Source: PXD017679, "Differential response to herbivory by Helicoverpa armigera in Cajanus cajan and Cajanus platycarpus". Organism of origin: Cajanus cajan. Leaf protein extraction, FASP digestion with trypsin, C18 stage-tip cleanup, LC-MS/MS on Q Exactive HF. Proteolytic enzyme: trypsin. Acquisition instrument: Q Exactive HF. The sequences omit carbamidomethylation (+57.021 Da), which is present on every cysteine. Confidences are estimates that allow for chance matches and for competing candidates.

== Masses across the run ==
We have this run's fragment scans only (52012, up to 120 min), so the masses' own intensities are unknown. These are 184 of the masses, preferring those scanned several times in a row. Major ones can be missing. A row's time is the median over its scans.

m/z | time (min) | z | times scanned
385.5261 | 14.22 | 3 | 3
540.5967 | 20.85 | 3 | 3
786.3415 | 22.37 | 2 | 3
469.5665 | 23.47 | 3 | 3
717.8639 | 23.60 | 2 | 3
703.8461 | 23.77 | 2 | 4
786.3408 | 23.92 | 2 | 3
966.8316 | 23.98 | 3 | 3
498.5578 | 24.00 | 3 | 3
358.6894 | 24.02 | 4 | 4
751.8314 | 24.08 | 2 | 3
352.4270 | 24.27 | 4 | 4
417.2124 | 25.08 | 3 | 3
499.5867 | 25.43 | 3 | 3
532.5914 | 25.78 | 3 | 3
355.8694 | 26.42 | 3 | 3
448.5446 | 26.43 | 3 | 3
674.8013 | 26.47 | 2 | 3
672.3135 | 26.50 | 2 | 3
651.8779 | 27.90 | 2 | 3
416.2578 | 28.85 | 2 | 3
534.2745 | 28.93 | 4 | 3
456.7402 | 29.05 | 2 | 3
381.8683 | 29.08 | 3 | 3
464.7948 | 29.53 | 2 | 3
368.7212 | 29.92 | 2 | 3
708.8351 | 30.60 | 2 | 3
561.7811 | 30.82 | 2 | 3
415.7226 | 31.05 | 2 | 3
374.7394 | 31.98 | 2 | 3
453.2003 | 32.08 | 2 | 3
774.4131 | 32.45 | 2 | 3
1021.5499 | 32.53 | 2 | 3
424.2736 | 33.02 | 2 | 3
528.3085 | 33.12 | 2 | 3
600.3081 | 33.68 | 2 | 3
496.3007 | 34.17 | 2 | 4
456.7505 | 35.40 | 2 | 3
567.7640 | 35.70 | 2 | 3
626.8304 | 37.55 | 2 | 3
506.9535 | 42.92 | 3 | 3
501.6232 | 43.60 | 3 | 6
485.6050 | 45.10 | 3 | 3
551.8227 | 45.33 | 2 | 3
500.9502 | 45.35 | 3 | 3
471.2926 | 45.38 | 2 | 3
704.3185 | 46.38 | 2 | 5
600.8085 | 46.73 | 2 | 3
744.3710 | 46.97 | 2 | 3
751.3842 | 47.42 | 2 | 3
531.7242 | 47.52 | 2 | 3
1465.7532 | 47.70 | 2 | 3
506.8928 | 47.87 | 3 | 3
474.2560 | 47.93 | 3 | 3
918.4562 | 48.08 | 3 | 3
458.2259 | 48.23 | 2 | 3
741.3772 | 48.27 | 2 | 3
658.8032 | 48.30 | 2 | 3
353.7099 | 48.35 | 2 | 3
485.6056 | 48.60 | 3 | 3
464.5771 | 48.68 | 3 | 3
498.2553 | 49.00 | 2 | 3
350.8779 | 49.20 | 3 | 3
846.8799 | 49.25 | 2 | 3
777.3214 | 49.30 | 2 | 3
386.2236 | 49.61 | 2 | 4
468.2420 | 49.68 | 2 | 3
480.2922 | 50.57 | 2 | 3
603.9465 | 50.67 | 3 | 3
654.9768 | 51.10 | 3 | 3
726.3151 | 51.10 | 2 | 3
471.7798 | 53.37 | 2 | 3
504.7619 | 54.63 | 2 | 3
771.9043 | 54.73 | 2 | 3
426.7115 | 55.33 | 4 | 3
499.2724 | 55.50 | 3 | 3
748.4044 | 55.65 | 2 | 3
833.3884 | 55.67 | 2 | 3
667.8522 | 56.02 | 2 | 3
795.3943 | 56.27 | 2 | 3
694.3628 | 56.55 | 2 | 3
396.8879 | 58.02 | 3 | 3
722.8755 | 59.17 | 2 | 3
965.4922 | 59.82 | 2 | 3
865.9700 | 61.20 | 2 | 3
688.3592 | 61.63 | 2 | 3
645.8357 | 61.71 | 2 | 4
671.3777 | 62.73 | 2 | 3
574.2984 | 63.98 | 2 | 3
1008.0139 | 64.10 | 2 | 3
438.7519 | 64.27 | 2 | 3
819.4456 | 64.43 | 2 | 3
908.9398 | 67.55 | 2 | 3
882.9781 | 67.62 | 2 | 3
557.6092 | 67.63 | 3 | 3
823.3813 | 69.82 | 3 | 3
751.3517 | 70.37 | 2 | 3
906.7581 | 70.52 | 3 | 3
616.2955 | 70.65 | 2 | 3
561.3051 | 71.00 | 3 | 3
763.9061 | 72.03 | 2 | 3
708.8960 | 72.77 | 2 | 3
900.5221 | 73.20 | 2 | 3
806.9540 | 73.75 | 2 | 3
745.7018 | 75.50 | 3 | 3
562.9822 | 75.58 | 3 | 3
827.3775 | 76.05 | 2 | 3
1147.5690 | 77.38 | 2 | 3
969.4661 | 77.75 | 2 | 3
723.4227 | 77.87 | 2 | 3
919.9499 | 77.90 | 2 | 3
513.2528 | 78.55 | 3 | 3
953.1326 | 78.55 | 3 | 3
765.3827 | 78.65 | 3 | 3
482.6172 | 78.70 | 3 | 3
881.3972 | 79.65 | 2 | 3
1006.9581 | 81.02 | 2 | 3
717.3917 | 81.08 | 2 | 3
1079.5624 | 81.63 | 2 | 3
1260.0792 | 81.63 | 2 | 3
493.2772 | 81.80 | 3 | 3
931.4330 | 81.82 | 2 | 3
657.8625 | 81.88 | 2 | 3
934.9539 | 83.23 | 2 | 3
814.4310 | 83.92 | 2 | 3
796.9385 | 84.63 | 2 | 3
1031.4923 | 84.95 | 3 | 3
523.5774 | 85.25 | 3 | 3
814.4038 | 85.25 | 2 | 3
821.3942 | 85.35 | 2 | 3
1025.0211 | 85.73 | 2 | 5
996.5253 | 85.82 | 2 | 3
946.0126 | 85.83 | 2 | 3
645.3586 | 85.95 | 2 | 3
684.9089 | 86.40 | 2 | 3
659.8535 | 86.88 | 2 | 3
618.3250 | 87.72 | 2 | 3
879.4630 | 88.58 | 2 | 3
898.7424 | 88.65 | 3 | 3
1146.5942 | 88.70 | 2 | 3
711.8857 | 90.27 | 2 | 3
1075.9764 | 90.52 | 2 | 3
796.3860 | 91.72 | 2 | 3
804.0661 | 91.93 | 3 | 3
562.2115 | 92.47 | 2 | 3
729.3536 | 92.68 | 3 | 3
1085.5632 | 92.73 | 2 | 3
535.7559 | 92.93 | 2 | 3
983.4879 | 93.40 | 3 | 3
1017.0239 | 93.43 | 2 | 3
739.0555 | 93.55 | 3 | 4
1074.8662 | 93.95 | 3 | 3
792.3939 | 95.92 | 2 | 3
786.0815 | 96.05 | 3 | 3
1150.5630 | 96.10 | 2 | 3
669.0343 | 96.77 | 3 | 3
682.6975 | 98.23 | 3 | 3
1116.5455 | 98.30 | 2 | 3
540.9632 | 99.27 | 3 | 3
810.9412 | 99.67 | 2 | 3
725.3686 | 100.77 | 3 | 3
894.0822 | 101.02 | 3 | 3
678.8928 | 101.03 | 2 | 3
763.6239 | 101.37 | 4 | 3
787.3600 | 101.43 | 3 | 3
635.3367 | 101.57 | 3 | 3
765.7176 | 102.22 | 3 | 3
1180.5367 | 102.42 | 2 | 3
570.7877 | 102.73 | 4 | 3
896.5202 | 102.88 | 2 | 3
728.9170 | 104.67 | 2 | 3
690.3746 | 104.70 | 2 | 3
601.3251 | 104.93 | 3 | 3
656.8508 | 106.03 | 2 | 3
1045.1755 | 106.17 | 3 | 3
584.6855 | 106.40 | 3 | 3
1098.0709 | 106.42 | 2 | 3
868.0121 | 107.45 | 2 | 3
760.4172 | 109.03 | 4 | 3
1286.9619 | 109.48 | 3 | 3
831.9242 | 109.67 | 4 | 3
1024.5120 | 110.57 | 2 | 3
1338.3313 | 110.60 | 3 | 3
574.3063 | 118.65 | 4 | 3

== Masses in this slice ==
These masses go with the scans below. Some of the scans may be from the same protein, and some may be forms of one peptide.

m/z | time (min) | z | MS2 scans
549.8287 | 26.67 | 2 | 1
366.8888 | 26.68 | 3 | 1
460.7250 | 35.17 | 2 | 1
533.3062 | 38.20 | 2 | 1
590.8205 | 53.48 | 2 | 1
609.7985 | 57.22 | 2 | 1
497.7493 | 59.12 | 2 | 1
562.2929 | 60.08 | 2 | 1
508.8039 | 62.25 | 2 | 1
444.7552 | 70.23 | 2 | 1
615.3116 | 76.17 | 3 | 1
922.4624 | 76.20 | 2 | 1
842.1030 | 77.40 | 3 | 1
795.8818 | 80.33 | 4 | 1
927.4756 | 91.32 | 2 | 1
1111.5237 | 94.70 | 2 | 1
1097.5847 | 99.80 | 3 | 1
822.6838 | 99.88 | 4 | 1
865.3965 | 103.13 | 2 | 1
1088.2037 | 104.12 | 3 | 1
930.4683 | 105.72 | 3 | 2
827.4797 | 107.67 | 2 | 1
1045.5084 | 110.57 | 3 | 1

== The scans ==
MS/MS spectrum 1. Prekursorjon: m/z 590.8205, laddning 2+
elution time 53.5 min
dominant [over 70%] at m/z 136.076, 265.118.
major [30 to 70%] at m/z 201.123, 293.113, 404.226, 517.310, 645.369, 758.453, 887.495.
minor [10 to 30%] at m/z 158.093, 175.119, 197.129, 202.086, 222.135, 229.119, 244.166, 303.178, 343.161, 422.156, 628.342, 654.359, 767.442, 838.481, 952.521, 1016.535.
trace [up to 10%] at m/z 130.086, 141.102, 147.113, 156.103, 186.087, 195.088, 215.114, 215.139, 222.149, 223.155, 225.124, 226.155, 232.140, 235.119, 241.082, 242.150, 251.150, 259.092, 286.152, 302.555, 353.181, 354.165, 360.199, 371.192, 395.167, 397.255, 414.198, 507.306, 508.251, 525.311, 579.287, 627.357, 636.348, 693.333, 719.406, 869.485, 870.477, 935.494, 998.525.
Interpreted peaks: 147.113 (y1), 397.255 (y3), 525.311 (y4), 654.359 (y5), 767.442 (y6), 838.481 (y7), 952.521 (y8), 229.119 (b2), 343.161 (b3), 414.198 (b4), 130.086 (y1-NH3), 507.306 (y4-H2O), 636.348 (y5-H2O), 935.494 (y8-NH3), 201.123 (a2), 353.181 (LEQ-H2O internal), 371.192 (LEQ internal), 395.167 (EQH internal), 508.251 (LEQH internal)
Candidates, best first: {"DINALEQHIK": 0.99}
Protein: UDP-arabinopyranose mutase (KK1_009013, A0A151TRX5)

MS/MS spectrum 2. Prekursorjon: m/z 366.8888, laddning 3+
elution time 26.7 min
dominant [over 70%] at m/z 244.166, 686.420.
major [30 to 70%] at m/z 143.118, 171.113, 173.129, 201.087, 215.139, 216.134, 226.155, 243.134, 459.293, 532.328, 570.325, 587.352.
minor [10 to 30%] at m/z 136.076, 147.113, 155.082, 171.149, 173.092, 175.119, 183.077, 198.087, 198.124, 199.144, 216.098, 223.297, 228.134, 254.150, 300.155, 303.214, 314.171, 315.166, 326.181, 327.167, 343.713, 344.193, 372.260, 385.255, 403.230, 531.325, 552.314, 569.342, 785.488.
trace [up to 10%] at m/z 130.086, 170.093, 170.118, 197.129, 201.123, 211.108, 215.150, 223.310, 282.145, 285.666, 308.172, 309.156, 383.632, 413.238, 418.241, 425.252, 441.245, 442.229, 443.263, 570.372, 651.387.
Interpreted peaks: 147.113 (y1), 244.166 (y2), 372.260 (y3), 459.293 (y4), 587.352 (y5), 686.420 (y6), 343.713 (y6^2+), 785.488 (y7), 243.134 (b2), 314.171 (b3), 413.238 (b4), 130.086 (y1-NH3), 226.155 (y2-H2O), 569.342 (y5-H2O), 570.325 (y5-NH3), 285.666 (y5-NH3^2+), 215.139 (a2), 143.118 (AV-CO internal), 171.113 (AV internal), 171.149 (VV-CO internal), 173.092 (EA-CO internal), 183.077 (EA-H2O internal), 198.087 (QS-H2O internal), 198.124 (SK-H2O internal), 199.144 (VV internal), 201.087 (EA internal), 216.098 (QS internal), 216.134 (SK internal), 228.134 (VQ internal), 282.145 (EAV-H2O internal), 300.155 (EAV internal), 315.166 (VQS internal), 326.181 (QSK-H2O internal), 344.193 (QSK internal), 441.245 (QSKP internal), 443.263 (VQSK internal)
Candidates, best first: {"IEAVVQSKPK": 0.99}
Protein: Probable voltage-gated potassium channel subunit beta (KK1_027398, A0A151S7P2)

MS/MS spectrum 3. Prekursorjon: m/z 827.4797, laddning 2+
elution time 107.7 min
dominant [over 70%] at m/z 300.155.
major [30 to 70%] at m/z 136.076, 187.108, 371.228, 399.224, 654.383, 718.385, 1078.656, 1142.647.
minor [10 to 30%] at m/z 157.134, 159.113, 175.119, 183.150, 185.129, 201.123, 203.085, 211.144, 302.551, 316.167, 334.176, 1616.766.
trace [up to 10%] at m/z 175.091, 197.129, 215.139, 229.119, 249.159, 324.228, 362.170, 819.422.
Interpreted peaks: 718.385 (y6), 819.422 (y7), 1142.647 (y10), 185.129 (b2), 300.155 (b3), 399.224 (b4), 654.383 (y6-CH4SO), 1078.656 (y10-CH4SO), 157.134 (a2), 371.228 (a4), 183.150 (IP-CO internal), 197.129 (PV internal), 201.123 (ID-CO internal), 211.144 (IP internal), 215.139 (LT internal), 229.119 (ID internal), 324.228 (IPL internal)
Candidates, best first: {"AIDVIPLLTPVVM[Oxidation]EK": 0.90}
Protein: Probable voltage-gated potassium channel subunit beta (KK1_027398, A0A151S7P2)

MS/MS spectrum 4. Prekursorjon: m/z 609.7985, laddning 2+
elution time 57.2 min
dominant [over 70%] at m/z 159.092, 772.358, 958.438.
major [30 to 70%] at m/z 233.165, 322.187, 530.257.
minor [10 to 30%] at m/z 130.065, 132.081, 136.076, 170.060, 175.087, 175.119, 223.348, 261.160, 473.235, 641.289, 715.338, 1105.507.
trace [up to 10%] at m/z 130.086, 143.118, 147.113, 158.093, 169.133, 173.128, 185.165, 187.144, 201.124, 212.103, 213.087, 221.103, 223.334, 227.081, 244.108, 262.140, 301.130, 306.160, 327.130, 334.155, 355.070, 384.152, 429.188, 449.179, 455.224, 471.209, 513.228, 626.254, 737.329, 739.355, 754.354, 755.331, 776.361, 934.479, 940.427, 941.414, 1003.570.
Interpreted peaks: 147.113 (y1), 262.140 (y2), 473.235 (y4), 530.257 (y5), 715.338 (y7), 772.358 (y8), 958.438 (y9), 1105.507 (y10), 261.160 (b2), 130.086 (y1-NH3), 455.224 (y4-H2O), 513.228 (y5-NH3), 641.289 (y6-NH3), 754.354 (y8-H2O), 755.331 (y8-NH3), 941.414 (y9-NH3), 471.209 (y9-NH3^2+), 940.427 (b9-NH3), 233.165 (a2), 212.103 (PN internal), 244.108 (WG internal), 301.130 (WGG internal), 306.160 (FW-CO internal), 327.130 (PND internal), 334.155 (FW internal), 384.152 (GPND internal), 429.188 (WGGQ internal), 159.092 (immonium W)
Candidates, best first: {"IFWGGQGPNDK": 0.99}
Protein: Probable voltage-gated potassium channel subunit beta (KK1_027398, A0A151S7P2)

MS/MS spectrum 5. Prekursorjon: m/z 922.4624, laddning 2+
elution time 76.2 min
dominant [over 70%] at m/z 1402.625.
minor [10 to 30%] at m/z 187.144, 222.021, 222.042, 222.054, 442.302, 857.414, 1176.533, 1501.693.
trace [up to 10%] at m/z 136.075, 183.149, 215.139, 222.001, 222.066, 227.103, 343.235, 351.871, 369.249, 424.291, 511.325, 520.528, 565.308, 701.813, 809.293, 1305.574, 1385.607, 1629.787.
Interpreted peaks: 565.308 (y4), 857.414 (y6), 1176.533 (y9), 1305.574 (y10), 1402.625 (y11), 701.813 (y11^2+), 1501.693 (y12), 1629.787 (y13), 215.139 (b2), 343.235 (b3), 442.302 (b4), 1385.607 (y11-NH3), 424.291 (b4-H2O), 187.144 (a2), 227.103 (PE internal), 136.075 (immonium Y)
Candidates, best first: {"TIKVPEGFDYELYNR": 0.99}
Protein: UDP-arabinopyranose mutase (KK1_009013, A0A151TRX5)

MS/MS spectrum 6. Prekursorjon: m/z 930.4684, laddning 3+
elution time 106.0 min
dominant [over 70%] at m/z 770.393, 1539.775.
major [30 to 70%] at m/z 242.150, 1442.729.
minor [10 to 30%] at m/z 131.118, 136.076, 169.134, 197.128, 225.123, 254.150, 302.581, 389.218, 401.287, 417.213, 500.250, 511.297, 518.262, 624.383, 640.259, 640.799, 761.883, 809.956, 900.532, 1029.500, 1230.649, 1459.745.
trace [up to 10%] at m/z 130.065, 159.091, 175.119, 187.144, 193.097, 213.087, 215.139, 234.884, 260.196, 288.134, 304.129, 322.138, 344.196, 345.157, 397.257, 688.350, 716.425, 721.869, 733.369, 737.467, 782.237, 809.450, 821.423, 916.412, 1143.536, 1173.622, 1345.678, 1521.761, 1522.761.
Interpreted peaks: 260.196 (y2), 397.257 (y3), 511.297 (y4), 624.383 (y5), 737.467 (y6), 900.532 (y7), 1173.622 (y10), 1230.649 (y11), 1345.678 (y12), 1442.729 (y13), 721.869 (y13^2+), 1539.775 (y14), 770.393 (y14^2+), 242.150 (b2), 733.369 (b6), 1521.761 (y14-H2O), 1522.761 (y14-NH3), 761.883 (y14-NH3^2+), 225.123 (b2-NH3), 169.134 (PV-CO internal), 197.128 (PV internal), 213.087 (PD internal), 254.150 (PVG internal), 288.134 (WT internal), 304.129 (GYT-H2O internal), 322.138 (GYT internal), 344.196 (FPV internal), 345.157 (WTG internal), 417.213 (PVGY internal), 518.262 (PVGYT internal), 136.076 (immonium Y), 159.091 (immonium W)
Candidates, best first: {"IQWTGFPVGYTPPDGSADYIINHLK": 0.99}
Protein: Transmembrane 9 superfamily member (KK1_035534, A0A151RKG8)

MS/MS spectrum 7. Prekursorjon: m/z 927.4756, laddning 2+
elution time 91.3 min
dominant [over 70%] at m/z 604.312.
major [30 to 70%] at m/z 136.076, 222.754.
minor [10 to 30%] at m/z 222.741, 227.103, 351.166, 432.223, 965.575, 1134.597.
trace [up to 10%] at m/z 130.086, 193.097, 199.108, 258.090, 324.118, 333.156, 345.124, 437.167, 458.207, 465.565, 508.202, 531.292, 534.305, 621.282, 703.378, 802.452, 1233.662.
Interpreted peaks: 604.312 (y5), 703.378 (y6), 802.452 (y7), 1134.597 (y10), 1233.662 (y11), 508.202 (b5), 621.282 (b6), 130.086 (y1-NH3), 258.090 (PC internal), 333.156 (GFQ internal), 345.124 (PCS internal), 432.223 (VGFQ internal), 437.167 (SGYE internal), 458.207 (PCSI internal), 136.076 (immonium Y)
Candidates, best first: {"ASGYEIVGFQVVPCSIK": 0.90}
Protein: Transmembrane 9 superfamily member (KK1_035534, A0A151RKG8)

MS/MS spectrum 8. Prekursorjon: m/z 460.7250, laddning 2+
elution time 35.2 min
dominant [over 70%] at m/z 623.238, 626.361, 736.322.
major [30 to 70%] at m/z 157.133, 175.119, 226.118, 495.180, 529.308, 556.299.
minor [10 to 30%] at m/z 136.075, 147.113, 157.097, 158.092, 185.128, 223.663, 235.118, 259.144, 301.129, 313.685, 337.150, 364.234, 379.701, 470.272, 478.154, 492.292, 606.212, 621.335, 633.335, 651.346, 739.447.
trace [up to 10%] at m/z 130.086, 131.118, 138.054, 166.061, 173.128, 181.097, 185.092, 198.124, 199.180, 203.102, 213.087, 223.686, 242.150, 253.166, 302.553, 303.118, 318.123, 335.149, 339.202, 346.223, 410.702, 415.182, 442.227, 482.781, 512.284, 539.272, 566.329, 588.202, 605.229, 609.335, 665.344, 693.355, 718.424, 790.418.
Interpreted peaks: 175.119 (y1), 335.149 (y2), 495.180 (y3), 623.238 (y4), 736.322 (y5), 185.128 (b2), 158.092 (y1-NH3), 318.123 (y2-NH3), 478.154 (y3-NH3), 605.229 (y4-H2O), 606.212 (y4-NH3), 157.133 (a2)
Candidates, best first: {"ALLQCCR": 0.99}
Protein: Probable voltage-gated potassium channel subunit beta (KK1_027398, A0A151S7P2)

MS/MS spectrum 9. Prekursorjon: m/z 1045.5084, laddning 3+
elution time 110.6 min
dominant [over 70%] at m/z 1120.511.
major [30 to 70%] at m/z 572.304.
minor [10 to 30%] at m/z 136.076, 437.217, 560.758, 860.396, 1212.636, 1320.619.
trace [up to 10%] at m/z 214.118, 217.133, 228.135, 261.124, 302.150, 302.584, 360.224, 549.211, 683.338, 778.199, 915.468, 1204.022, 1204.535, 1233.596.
Interpreted peaks: 360.224 (y4), 572.304 (y6), 860.396 (y8), 1120.511 (y10), 560.758 (y10^2+), 1233.596 (y11), 1320.619 (y12), 214.118 (b2), 683.338 (y7-NH3), 261.124 (PY internal), 302.150 (PFG internal), 549.211 (PYCQ internal), 136.076 (immonium Y)
Candidates, best first: {"VNSLTSIETELPFGYYSLPYCQPDGGVK": 0.90}
Protein: Transmembrane 9 superfamily member (KK1_035534, A0A151RKG8)

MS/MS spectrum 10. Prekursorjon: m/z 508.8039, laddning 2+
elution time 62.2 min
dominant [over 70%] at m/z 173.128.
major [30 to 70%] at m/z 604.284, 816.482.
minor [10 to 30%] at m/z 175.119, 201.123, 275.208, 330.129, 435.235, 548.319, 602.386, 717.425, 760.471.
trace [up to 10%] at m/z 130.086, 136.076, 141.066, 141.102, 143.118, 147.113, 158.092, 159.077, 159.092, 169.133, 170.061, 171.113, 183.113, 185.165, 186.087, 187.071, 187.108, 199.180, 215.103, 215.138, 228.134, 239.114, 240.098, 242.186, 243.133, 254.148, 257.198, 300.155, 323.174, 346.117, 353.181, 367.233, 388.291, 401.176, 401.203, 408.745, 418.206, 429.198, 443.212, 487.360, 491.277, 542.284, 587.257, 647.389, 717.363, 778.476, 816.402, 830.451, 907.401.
Interpreted peaks: 147.113 (y1), 275.208 (y2), 388.291 (y3), 487.360 (y4), 602.386 (y5), 816.482 (y7), 408.745 (y7^2+), 201.123 (b2), 130.086 (y1-NH3), 257.198 (y2-H2O), 183.113 (b2-H2O), 173.128 (a2), 187.108 (VD-CO internal), 215.103 (VD internal), 242.186 (LK internal), 330.129 (VDD internal), 429.198 (VDDV internal), 443.212 (LVDD internal)
Candidates, best first: {"SLVDDVLKK": 0.99}
Protein: Probable voltage-gated potassium channel subunit beta (KK1_027398, A0A151S7P2)

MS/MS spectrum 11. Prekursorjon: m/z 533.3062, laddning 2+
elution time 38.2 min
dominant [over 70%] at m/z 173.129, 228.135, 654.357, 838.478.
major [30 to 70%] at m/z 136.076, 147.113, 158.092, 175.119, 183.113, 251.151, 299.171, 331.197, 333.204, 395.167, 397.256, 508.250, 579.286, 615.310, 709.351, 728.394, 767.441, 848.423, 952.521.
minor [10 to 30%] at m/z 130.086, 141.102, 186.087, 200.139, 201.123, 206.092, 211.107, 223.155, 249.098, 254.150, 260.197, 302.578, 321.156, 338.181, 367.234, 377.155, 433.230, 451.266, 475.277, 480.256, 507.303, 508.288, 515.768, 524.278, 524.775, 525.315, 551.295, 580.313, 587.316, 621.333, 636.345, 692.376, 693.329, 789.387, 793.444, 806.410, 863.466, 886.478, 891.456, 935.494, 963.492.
Compared with scan 1, this peptide measures about 115.03 Da lighter. Shared peaks include scan 1's y1, y3, y4, y5, y6, y7 and y8. Moved by the same mass: scan 1's b3 to 228.135 (b2 here), b4 to 299.171 (b3 here).
Interpreted peaks: 147.113 (y1), 260.197 (y2), 397.256 (y3), 525.315 (y4), 654.357 (y5), 767.441 (y6), 838.478 (y7), 952.521 (y8), 228.135 (b2), 299.171 (b3), 806.410 (b7), 130.086 (y1-NH3), 507.303 (y4-H2O), 508.288 (y4-NH3), 636.345 (y5-H2O), 935.494 (y8-NH3), 211.107 (b2-NH3), 789.387 (b7-NH3), 200.139 (a2), 377.155 (EQH-H2O internal), 395.167 (EQH internal), 508.250 (LEQH internal)
Candidates, best first: {"INALEQHIK": 0.99}
Protein: UDP-arabinopyranose mutase (KK1_009013, A0A151TRX5)

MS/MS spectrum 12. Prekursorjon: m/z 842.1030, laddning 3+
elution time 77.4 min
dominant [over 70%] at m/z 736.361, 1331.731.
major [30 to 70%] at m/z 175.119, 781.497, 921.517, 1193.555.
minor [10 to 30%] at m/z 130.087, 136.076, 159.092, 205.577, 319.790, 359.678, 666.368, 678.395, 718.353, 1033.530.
Interpreted peaks: 175.119 (y1), 678.395 (y5), 921.517 (y7), 1331.731 (y11), 666.368 (y11^2+), 736.361 (b6), 1033.530 (b9), 1193.555 (b10), 718.353 (b6-H2O), 359.678 (b6-H2O^2+), 136.076 (immonium Y)
Candidates, best first: {"RYDTLSPISCPAELDKYQVIR": 0.90}
Protein: Transmembrane 9 superfamily member (KK1_035534, A0A151RKG8)

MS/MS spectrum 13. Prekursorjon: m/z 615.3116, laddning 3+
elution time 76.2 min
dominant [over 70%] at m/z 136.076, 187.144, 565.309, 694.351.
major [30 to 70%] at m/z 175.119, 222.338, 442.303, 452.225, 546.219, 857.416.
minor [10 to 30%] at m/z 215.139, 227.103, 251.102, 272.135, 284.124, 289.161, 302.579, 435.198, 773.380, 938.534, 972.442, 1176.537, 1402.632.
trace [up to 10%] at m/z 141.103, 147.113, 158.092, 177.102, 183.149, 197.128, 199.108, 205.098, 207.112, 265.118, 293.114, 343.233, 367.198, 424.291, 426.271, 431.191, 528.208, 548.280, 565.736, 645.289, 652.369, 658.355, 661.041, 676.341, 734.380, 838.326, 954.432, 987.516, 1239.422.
The same neutral mass as scan 5, in a different charge state and at about the same time. Shared peaks include scan 5's b2, b3, b4, y4, y6, y9 and y11.
Interpreted peaks: 175.119 (y1), 289.161 (y2), 452.225 (y3), 565.309 (y4), 694.351 (y5), 857.416 (y6), 972.442 (y7), 1176.537 (y9), 1402.632 (y11), 215.139 (b2), 343.233 (b3), 442.303 (b4), 987.516 (b9), 158.092 (y1-NH3), 272.135 (y2-NH3), 435.198 (y3-NH3), 548.280 (y4-NH3), 676.341 (y5-H2O), 954.432 (y7-H2O), 197.128 (b2-H2O), 424.291 (b4-H2O), 187.144 (a2), 177.102 (GF-CO internal), 199.108 (PE-CO internal), 205.098 (GF internal), 227.103 (PE internal), 265.118 (YE-CO internal), 284.124 (PEG internal), 293.114 (YE internal), 431.191 (PEGF internal), 546.219 (PEGFD internal), 136.076 (immonium Y)
Candidates, best first: {"TIKVPEGFDYELYNR": 0.99}
Protein: UDP-arabinopyranose mutase (KK1_009013, A0A151TRX5)

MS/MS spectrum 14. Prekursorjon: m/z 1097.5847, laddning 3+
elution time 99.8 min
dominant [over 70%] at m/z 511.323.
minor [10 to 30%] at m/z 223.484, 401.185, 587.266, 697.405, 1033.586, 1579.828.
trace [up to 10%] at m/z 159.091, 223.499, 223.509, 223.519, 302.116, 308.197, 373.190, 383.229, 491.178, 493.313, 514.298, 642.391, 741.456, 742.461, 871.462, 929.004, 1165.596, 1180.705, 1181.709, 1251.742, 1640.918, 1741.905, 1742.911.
Interpreted peaks: 514.298 (y4), 642.391 (y5), 741.456 (y6), 1180.705 (y10), 1251.742 (y11), 1741.905 (y15), 871.462 (y15^2+), 1579.828 (y29^2+), 159.091 (immonium W), 742.461 (y6 isotope), 1181.709 (y10 isotope), 1742.911 (y15 isotope)
Candidates, best first: {"EGAPTAVSHGLWLNIPDYDAPTQLVKPLER with an M+3 precursor": 0.60}
Protein: UDP-arabinopyranose mutase (KK1_009013, A0A151TRX5), if the peptide is right

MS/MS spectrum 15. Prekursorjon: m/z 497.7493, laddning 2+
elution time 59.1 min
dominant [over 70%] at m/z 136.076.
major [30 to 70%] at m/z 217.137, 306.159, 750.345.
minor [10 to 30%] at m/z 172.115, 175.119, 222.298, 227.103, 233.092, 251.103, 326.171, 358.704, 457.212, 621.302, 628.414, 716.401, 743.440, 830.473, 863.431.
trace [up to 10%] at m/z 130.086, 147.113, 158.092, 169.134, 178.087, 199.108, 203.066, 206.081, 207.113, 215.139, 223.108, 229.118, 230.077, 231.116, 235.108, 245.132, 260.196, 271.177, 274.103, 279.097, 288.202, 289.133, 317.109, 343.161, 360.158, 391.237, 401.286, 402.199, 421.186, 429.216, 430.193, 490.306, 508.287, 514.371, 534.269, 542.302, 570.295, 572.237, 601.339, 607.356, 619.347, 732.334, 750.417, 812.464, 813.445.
Interpreted peaks: 147.113 (y1), 260.196 (y2), 391.237 (y3), 490.306 (y4), 619.347 (y5), 716.401 (y6), 358.704 (y6^2+), 279.097 (b2), 130.086 (y1-NH3), 601.339 (y5-H2O), 251.103 (a2), 326.171 (PEV internal), 360.158 (EVM internal), 457.212 (PEVM internal), 570.295 (PEVML internal), 136.076 (immonium Y)
Candidates, best first: {"YDPEVMLK": 0.99}
Protein: Transmembrane 9 superfamily member (KK1_035534, A0A151RKG8)
Another precursor seems to contribute: MLESLDMR/2 at m/z 497.74, with 175.119 (y1), 245.132 (b2), 306.159 (y2), 421.186 (y3), 534.269 (y4), 621.302 (y5), 750.345 (y6), 863.431 (y7)

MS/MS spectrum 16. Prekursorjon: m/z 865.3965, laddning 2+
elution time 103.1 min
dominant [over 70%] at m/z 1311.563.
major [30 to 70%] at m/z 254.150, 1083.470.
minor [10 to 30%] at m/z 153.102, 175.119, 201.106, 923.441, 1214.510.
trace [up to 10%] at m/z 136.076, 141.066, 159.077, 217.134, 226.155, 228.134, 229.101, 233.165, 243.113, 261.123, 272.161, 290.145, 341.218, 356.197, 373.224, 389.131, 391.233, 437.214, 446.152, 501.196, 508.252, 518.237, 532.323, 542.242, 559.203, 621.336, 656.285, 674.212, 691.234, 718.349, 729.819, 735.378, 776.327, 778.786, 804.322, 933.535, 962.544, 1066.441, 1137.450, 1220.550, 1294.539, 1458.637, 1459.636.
Interpreted peaks: 175.119 (y1), 290.145 (y2), 437.214 (y3), 508.252 (y4), 621.336 (y5), 735.378 (y6), 923.441 (y8), 1083.470 (y9), 542.242 (y9^2+), 1214.510 (y10), 1311.563 (y11), 656.285 (y11^2+), 1458.637 (y12), 729.819 (y12^2+), 159.077 (b2), 272.161 (b3), 718.349 (y6-NH3), 1066.441 (y9-NH3), 1294.539 (y11-NH3), 141.066 (b2-H2O), 254.150 (b3-H2O), 201.106 (PM-CO internal), 228.134 (NL internal), 229.101 (PM internal), 389.131 (PMC internal), 446.152 (PMCG internal), 691.234 (PMCGMN internal), 1459.636 (y12 isotope)
Candidates, best first: {"GTLFPMCGMNLAFDR": 0.99}
Protein: UDP-arabinopyranose mutase (KK1_009013, A0A151TRX5)

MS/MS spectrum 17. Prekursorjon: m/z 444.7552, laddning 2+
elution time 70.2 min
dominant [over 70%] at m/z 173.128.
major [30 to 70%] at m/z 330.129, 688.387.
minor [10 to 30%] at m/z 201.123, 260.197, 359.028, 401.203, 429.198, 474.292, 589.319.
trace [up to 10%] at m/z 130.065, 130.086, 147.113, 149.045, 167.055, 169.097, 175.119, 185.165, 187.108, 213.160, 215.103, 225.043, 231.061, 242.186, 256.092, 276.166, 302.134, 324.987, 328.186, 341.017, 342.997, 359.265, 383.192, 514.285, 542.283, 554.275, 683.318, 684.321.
Compared with scan 10, this peptide measures about 128.10 Da lighter. Shared peaks include scan 10's b2 and y1. Moved by the same mass: that scan's y3 to 260.197 (y2 here), y4 to 359.265 (y3 here), y5 to 474.292 (y4 here), y7 to 688.387 (y6 here).
Interpreted peaks: 147.113 (y1), 260.197 (y2), 359.265 (y3), 474.292 (y4), 589.319 (y5), 688.387 (y6), 201.123 (b2), 130.086 (y1-NH3), 242.186 (y2-H2O), 173.128 (a2), 185.165 (LV-CO internal), 187.108 (VD-CO internal), 213.160 (LV internal), 215.103 (VD internal), 231.061 (DD internal), 328.186 (LVD internal), 330.129 (VDD internal), 429.198 (VDDV internal)
Candidates, best first: {"SLVDDVLK": 0.99}
Protein: Probable voltage-gated potassium channel subunit beta (KK1_027398, A0A151S7P2)

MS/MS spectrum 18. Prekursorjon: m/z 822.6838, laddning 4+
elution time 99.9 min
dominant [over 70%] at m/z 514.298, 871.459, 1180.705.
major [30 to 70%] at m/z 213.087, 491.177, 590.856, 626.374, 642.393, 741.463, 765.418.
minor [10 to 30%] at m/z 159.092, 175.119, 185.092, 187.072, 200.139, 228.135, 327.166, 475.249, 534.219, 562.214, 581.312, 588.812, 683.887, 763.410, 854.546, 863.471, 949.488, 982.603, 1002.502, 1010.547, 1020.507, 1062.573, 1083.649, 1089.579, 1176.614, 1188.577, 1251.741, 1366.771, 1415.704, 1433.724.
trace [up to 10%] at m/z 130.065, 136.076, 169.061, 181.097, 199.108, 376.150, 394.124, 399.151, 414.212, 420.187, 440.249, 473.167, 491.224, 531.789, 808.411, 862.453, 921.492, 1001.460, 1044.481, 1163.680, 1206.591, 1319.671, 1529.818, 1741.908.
Interpreted peaks: 175.119 (y1), 514.298 (y4), 642.393 (y5), 741.463 (y6), 854.546 (y7), 982.603 (y8), 1083.649 (y9), 1180.705 (y10), 590.856 (y10^2+), 1251.741 (y11), 626.374 (y11^2+), 1366.771 (y12), 683.887 (y12^2+), 1529.818 (y13), 765.418 (y13^2+), 1741.908 (y15), 871.459 (y15^2+), 581.312 (y15^3+), 187.072 (b2), 1020.507 (b11), 1206.591 (b12), 1319.671 (b13), 1433.724 (b14), 1163.680 (y10-NH3), 862.453 (y15-H2O^2+), 169.061 (b2-H2O), 1002.502 (b11-H2O), 1188.577 (b12-H2O), 1415.704 (b14-H2O), 181.097 (PT-H2O internal), 185.092 (PD-CO internal), 199.108 (PT internal), 200.139 (LN-CO internal), 213.087 (PD internal), 228.135 (LN internal), 327.166 (PTQ internal), 376.150 (PDY internal), 394.124 (DYD internal), 414.212 (WLN internal), 440.249 (PTQL internal), 491.177 (PDYD internal), 562.214 (PDYDA internal), 136.076 (immonium Y), 159.092 (immonium W)
Candidates, best first: {"EGAPTAVSHGLWLNIPDYDAPTQLVKPLER": 0.99}
Protein: UDP-arabinopyranose mutase (KK1_009013, A0A151TRX5)

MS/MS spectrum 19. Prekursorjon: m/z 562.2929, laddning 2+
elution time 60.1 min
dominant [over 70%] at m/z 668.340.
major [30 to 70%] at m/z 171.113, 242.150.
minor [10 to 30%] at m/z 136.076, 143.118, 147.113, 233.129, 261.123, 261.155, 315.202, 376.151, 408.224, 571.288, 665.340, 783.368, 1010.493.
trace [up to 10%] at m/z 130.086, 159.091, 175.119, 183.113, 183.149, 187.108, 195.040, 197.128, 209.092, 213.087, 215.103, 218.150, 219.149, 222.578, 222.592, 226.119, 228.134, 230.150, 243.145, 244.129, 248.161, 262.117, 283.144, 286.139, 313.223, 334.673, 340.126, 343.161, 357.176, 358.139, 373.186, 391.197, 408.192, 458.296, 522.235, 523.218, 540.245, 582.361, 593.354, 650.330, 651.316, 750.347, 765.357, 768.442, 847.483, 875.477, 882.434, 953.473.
Interpreted peaks: 147.113 (y1), 261.155 (y2), 408.224 (y3), 571.288 (y4), 668.340 (y5), 334.673 (y5^2+), 783.368 (y6), 882.434 (y7), 953.473 (y8), 1010.493 (y9), 171.113 (b2), 242.150 (b3), 130.086 (y1-NH3), 243.145 (y2-H2O), 244.129 (y2-NH3), 391.197 (y3-NH3), 651.316 (y5-NH3), 765.357 (y6-H2O), 143.118 (a2), 187.108 (VD-CO internal), 213.087 (DP internal), 215.103 (VD internal), 228.134 (GAV internal), 233.129 (PY-CO internal), 261.123 (PY internal), 262.117 (FN internal), 286.139 (AVD internal), 343.161 (GAVD internal), 376.151 (DPY internal), 408.192 (PYF internal), 522.235 (PYFN internal), 523.218 (DPYF internal), 136.076 (immonium Y)
Candidates, best first: {"LGAVDPYFNK": 0.99}
Protein: UDP-arabinopyranose mutase (KK1_009013, A0A151TRX5)

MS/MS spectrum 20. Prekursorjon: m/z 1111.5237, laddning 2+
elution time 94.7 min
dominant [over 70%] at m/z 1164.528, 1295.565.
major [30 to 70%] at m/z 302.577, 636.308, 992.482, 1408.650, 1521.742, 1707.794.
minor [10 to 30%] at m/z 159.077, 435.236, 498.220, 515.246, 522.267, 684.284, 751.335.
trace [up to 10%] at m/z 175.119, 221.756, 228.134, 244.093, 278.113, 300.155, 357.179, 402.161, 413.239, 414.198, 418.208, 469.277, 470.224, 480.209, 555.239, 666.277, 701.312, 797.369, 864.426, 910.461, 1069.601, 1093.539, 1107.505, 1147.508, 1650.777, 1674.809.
Interpreted peaks: 175.119 (y1), 435.236 (y3), 522.267 (y4), 636.308 (y5), 751.335 (y6), 864.426 (y7), 992.482 (y8), 1107.505 (y9), 1164.528 (y10), 1295.565 (y11), 1408.650 (y12), 1521.742 (y13), 1650.777 (y14), 1707.794 (y15), 159.077 (b2), 402.161 (b4), 515.246 (b5), 701.312 (b7), 418.208 (y3-NH3), 1147.508 (y10-NH3), 498.220 (b5-NH3), 555.239 (b6-NH3), 684.284 (b7-NH3), 797.369 (b8-NH3), 910.461 (b9-NH3), 228.134 (NL internal), 244.093 (EN internal), 300.155 (LGE internal), 357.179 (ENL internal), 413.239 (LGEL internal), 414.198 (ENLG internal)
Candidates, best first: {"SAENLGELLMGDQIDNSPYR": 0.99}
Protein: Transmembrane 9 superfamily member (KK1_035534, A0A151RKG8)

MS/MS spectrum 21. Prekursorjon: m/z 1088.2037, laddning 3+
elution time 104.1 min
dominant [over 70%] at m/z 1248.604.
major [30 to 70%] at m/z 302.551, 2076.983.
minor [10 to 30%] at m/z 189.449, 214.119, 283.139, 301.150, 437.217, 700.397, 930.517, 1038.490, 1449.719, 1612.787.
Compared with scan 9, the neutral mass is about 128.09 Da heavier. Shared peaks include that scan's b2. Moved by the same mass: scan 9's y6 to 700.397 (y7 here), y10 to 1248.604 (y11 here).
Interpreted peaks: 700.397 (y7), 1248.604 (y11), 1038.490 (y18^2+), 214.119 (b2), 301.150 (b3), 283.139 (b3-H2O)
Candidates, best first: {"VNSLTSIETELPFGYYSLPYCQPDGGVKK": 0.60}
Protein: Transmembrane 9 superfamily member (KK1_035534, A0A151RKG8), if the peptide is right

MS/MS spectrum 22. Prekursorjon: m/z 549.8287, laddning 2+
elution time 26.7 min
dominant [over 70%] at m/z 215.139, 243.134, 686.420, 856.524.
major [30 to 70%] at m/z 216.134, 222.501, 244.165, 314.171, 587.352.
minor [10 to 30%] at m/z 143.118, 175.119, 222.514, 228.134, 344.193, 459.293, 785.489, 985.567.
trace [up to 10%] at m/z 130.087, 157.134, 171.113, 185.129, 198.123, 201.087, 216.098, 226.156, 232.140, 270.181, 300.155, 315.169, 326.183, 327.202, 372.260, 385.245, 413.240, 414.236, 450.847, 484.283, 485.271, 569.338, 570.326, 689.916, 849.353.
Same neutral mass as scan 2, at another charge and at about the same time. Recurring here: that scan's b3, b4, y2, y3, y4, y5, y6 and y7.
Interpreted peaks: 244.165 (y2), 372.260 (y3), 459.293 (y4), 587.352 (y5), 686.420 (y6), 785.489 (y7), 856.524 (y8), 985.567 (y9), 243.134 (b2), 314.171 (b3), 413.240 (b4), 130.087 (y1-NH3), 226.156 (y2-H2O), 569.338 (y5-H2O), 570.326 (y5-NH3), 484.283 (y9-H2O^2+), 215.139 (a2), 385.245 (a4), 143.118 (AV-CO internal), 171.113 (AV internal), 198.123 (SK-H2O internal), 201.087 (EA internal), 216.098 (QS internal), 216.134 (SK internal), 228.134 (VQ internal), 270.181 (AVV internal), 300.155 (EAV internal), 315.169 (VQS internal), 326.183 (QSK-H2O internal), 327.202 (VVQ internal), 344.193 (QSK internal), 414.236 (VVQS internal)
Candidates, best first: {"IEAVVQSKPK": 0.99}
Protein: Probable voltage-gated potassium channel subunit beta (KK1_027398, A0A151S7P2)

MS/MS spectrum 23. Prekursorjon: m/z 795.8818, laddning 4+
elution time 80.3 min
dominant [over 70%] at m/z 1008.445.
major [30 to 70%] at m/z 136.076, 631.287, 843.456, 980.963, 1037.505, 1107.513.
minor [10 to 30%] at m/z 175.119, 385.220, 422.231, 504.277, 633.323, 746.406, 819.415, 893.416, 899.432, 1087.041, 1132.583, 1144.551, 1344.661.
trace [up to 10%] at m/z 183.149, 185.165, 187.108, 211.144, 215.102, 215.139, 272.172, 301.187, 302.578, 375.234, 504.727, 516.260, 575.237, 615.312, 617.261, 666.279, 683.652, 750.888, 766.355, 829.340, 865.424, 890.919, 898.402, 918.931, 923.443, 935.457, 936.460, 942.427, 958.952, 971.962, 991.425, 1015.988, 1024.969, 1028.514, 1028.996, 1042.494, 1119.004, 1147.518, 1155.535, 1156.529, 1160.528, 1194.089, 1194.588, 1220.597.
Interpreted peaks: 175.119 (y1), 375.234 (y3), 504.277 (y4), 633.323 (y5), 746.406 (y6), 843.456 (y7), 422.231 (y7^2+), 1132.583 (y10), 1344.661 (y12), 750.888 (y13^2+), 819.415 (y14^2+), 899.432 (y15^2+), 980.963 (y16^2+), 1037.505 (y17^2+), 1087.041 (y18^2+), 1144.551 (y19^2+), 1194.089 (y20^2+), 385.220 (b3), 516.260 (b4), 631.287 (b5), 893.416 (b7), 1008.445 (b8), 504.727 (b8^2+), 1107.513 (b9), 1220.597 (b10), 918.931 (b14^2+), 1024.969 (b16^2+), 683.652 (b16^3+), 1119.004 (b18^2+), 615.312 (y5-H2O), 890.919 (y15-NH3^2+), 971.962 (y16-H2O^2+), 1028.996 (y17-NH3^2+), 991.425 (b8-NH3), 1160.528 (b19-H2O^2+), 865.424 (a7), 183.149 (PI-CO internal), 187.108 (VD-CO internal), 211.144 (PI internal), 215.102 (VD internal), 617.261 (YCHR internal), 136.076 (immonium Y), 1194.588 (y20^2+ isotope)
Candidates, best first: {"RLDMDYVDVIYCHRPDTSTPIEETVR": 0.99}
Protein: Probable voltage-gated potassium channel subunit beta (KK1_027398, A0A151S7P2)

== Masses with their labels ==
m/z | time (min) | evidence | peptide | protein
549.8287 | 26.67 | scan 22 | IEAVVQSKPK | Probable voltage-gated potassium channel subunit beta (A0A151S7P2)
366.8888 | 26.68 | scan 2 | IEAVVQSKPK | Probable voltage-gated potassium channel subunit beta (A0A151S7P2)
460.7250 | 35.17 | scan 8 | ALLQCCR | Probable voltage-gated potassium channel subunit beta (A0A151S7P2)
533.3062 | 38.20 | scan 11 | INALEQHIK | UDP-arabinopyranose mutase (A0A151TRX5)
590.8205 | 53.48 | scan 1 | DINALEQHIK | UDP-arabinopyranose mutase (A0A151TRX5)
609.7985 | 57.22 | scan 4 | IFWGGQGPNDK | Probable voltage-gated potassium channel subunit beta (A0A151S7P2)
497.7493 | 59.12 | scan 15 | YDPEVMLK | Transmembrane 9 superfamily member (A0A151RKG8)
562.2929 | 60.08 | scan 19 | LGAVDPYFNK | UDP-arabinopyranose mutase (A0A151TRX5)
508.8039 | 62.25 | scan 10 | SLVDDVLKK | Probable voltage-gated potassium channel subunit beta (A0A151S7P2)
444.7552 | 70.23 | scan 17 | SLVDDVLK | Probable voltage-gated potassium channel subunit beta (A0A151S7P2)
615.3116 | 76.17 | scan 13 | TIKVPEGFDYELYNR | UDP-arabinopyranose mutase (A0A151TRX5)
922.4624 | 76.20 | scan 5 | TIKVPEGFDYELYNR | UDP-arabinopyranose mutase (A0A151TRX5)
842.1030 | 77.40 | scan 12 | RYDTLSPISCPAELDKYQVIR | Transmembrane 9 superfamily member (A0A151RKG8)
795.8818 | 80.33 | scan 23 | RLDMDYVDVIYCHRPDTSTPIEETVR | Probable voltage-gated potassium channel subunit beta (A0A151S7P2)
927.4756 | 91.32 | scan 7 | ASGYEIVGFQVVPCSIK | Transmembrane 9 superfamily member (A0A151RKG8)
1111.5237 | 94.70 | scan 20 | SAENLGELLMGDQIDNSPYR | Transmembrane 9 superfamily member (A0A151RKG8)
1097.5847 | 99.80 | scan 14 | EGAPTAVSHGLWLNIPDYDAPTQLVKPLER with an M+3 precursor (uncertain) | UDP-arabinopyranose mutase (A0A151TRX5), if the peptide is right
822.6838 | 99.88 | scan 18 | EGAPTAVSHGLWLNIPDYDAPTQLVKPLER | UDP-arabinopyranose mutase (A0A151TRX5)
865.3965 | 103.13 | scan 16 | GTLFPMCGMNLAFDR | UDP-arabinopyranose mutase (A0A151TRX5)
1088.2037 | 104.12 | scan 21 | VNSLTSIETELPFGYYSLPYCQPDGGVKK (uncertain) | Transmembrane 9 superfamily member (A0A151RKG8), if the peptide is right
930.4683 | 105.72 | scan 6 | IQWTGFPVGYTPPDGSADYIINHLK | Transmembrane 9 superfamily member (A0A151RKG8)
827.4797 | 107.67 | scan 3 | AIDVIPLLTPVVM[Oxidation]EK | Probable voltage-gated potassium channel subunit beta (A0A151S7P2)
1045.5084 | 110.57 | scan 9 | VNSLTSIETELPFGYYSLPYCQPDGGVK | Transmembrane 9 superfamily member (A0A151RKG8)

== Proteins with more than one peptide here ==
- Scans 1, 5, 11, 13, 16, 18 and 19: 6 peptides of UDP-arabinopyranose mutase (KK1_009013, A0A151TRX5). These scans cover residues 54-68, 119-128, 162-191, 205-219 and 323-332 of its 365 residues. Scan 14 may belong here too.
- Scans 2, 3, 4, 8, 10, 17, 22 and 23: 7 peptides of Probable voltage-gated potassium channel subunit beta (KK1_027398, A0A151S7P2). These scans cover residues 35-41, 83-93, 110-135, 242-250 and 298-322 of its 328 residues.
- Scans 6, 7, 9, 12, 15 and 20: 6 peptides of Transmembrane 9 superfamily member (KK1_035534, A0A151RKG8). These scans cover residues 46-73, 75-94, 149-173, 207-231 and 234-254 of its 657 residues. Scan 21 may belong here too.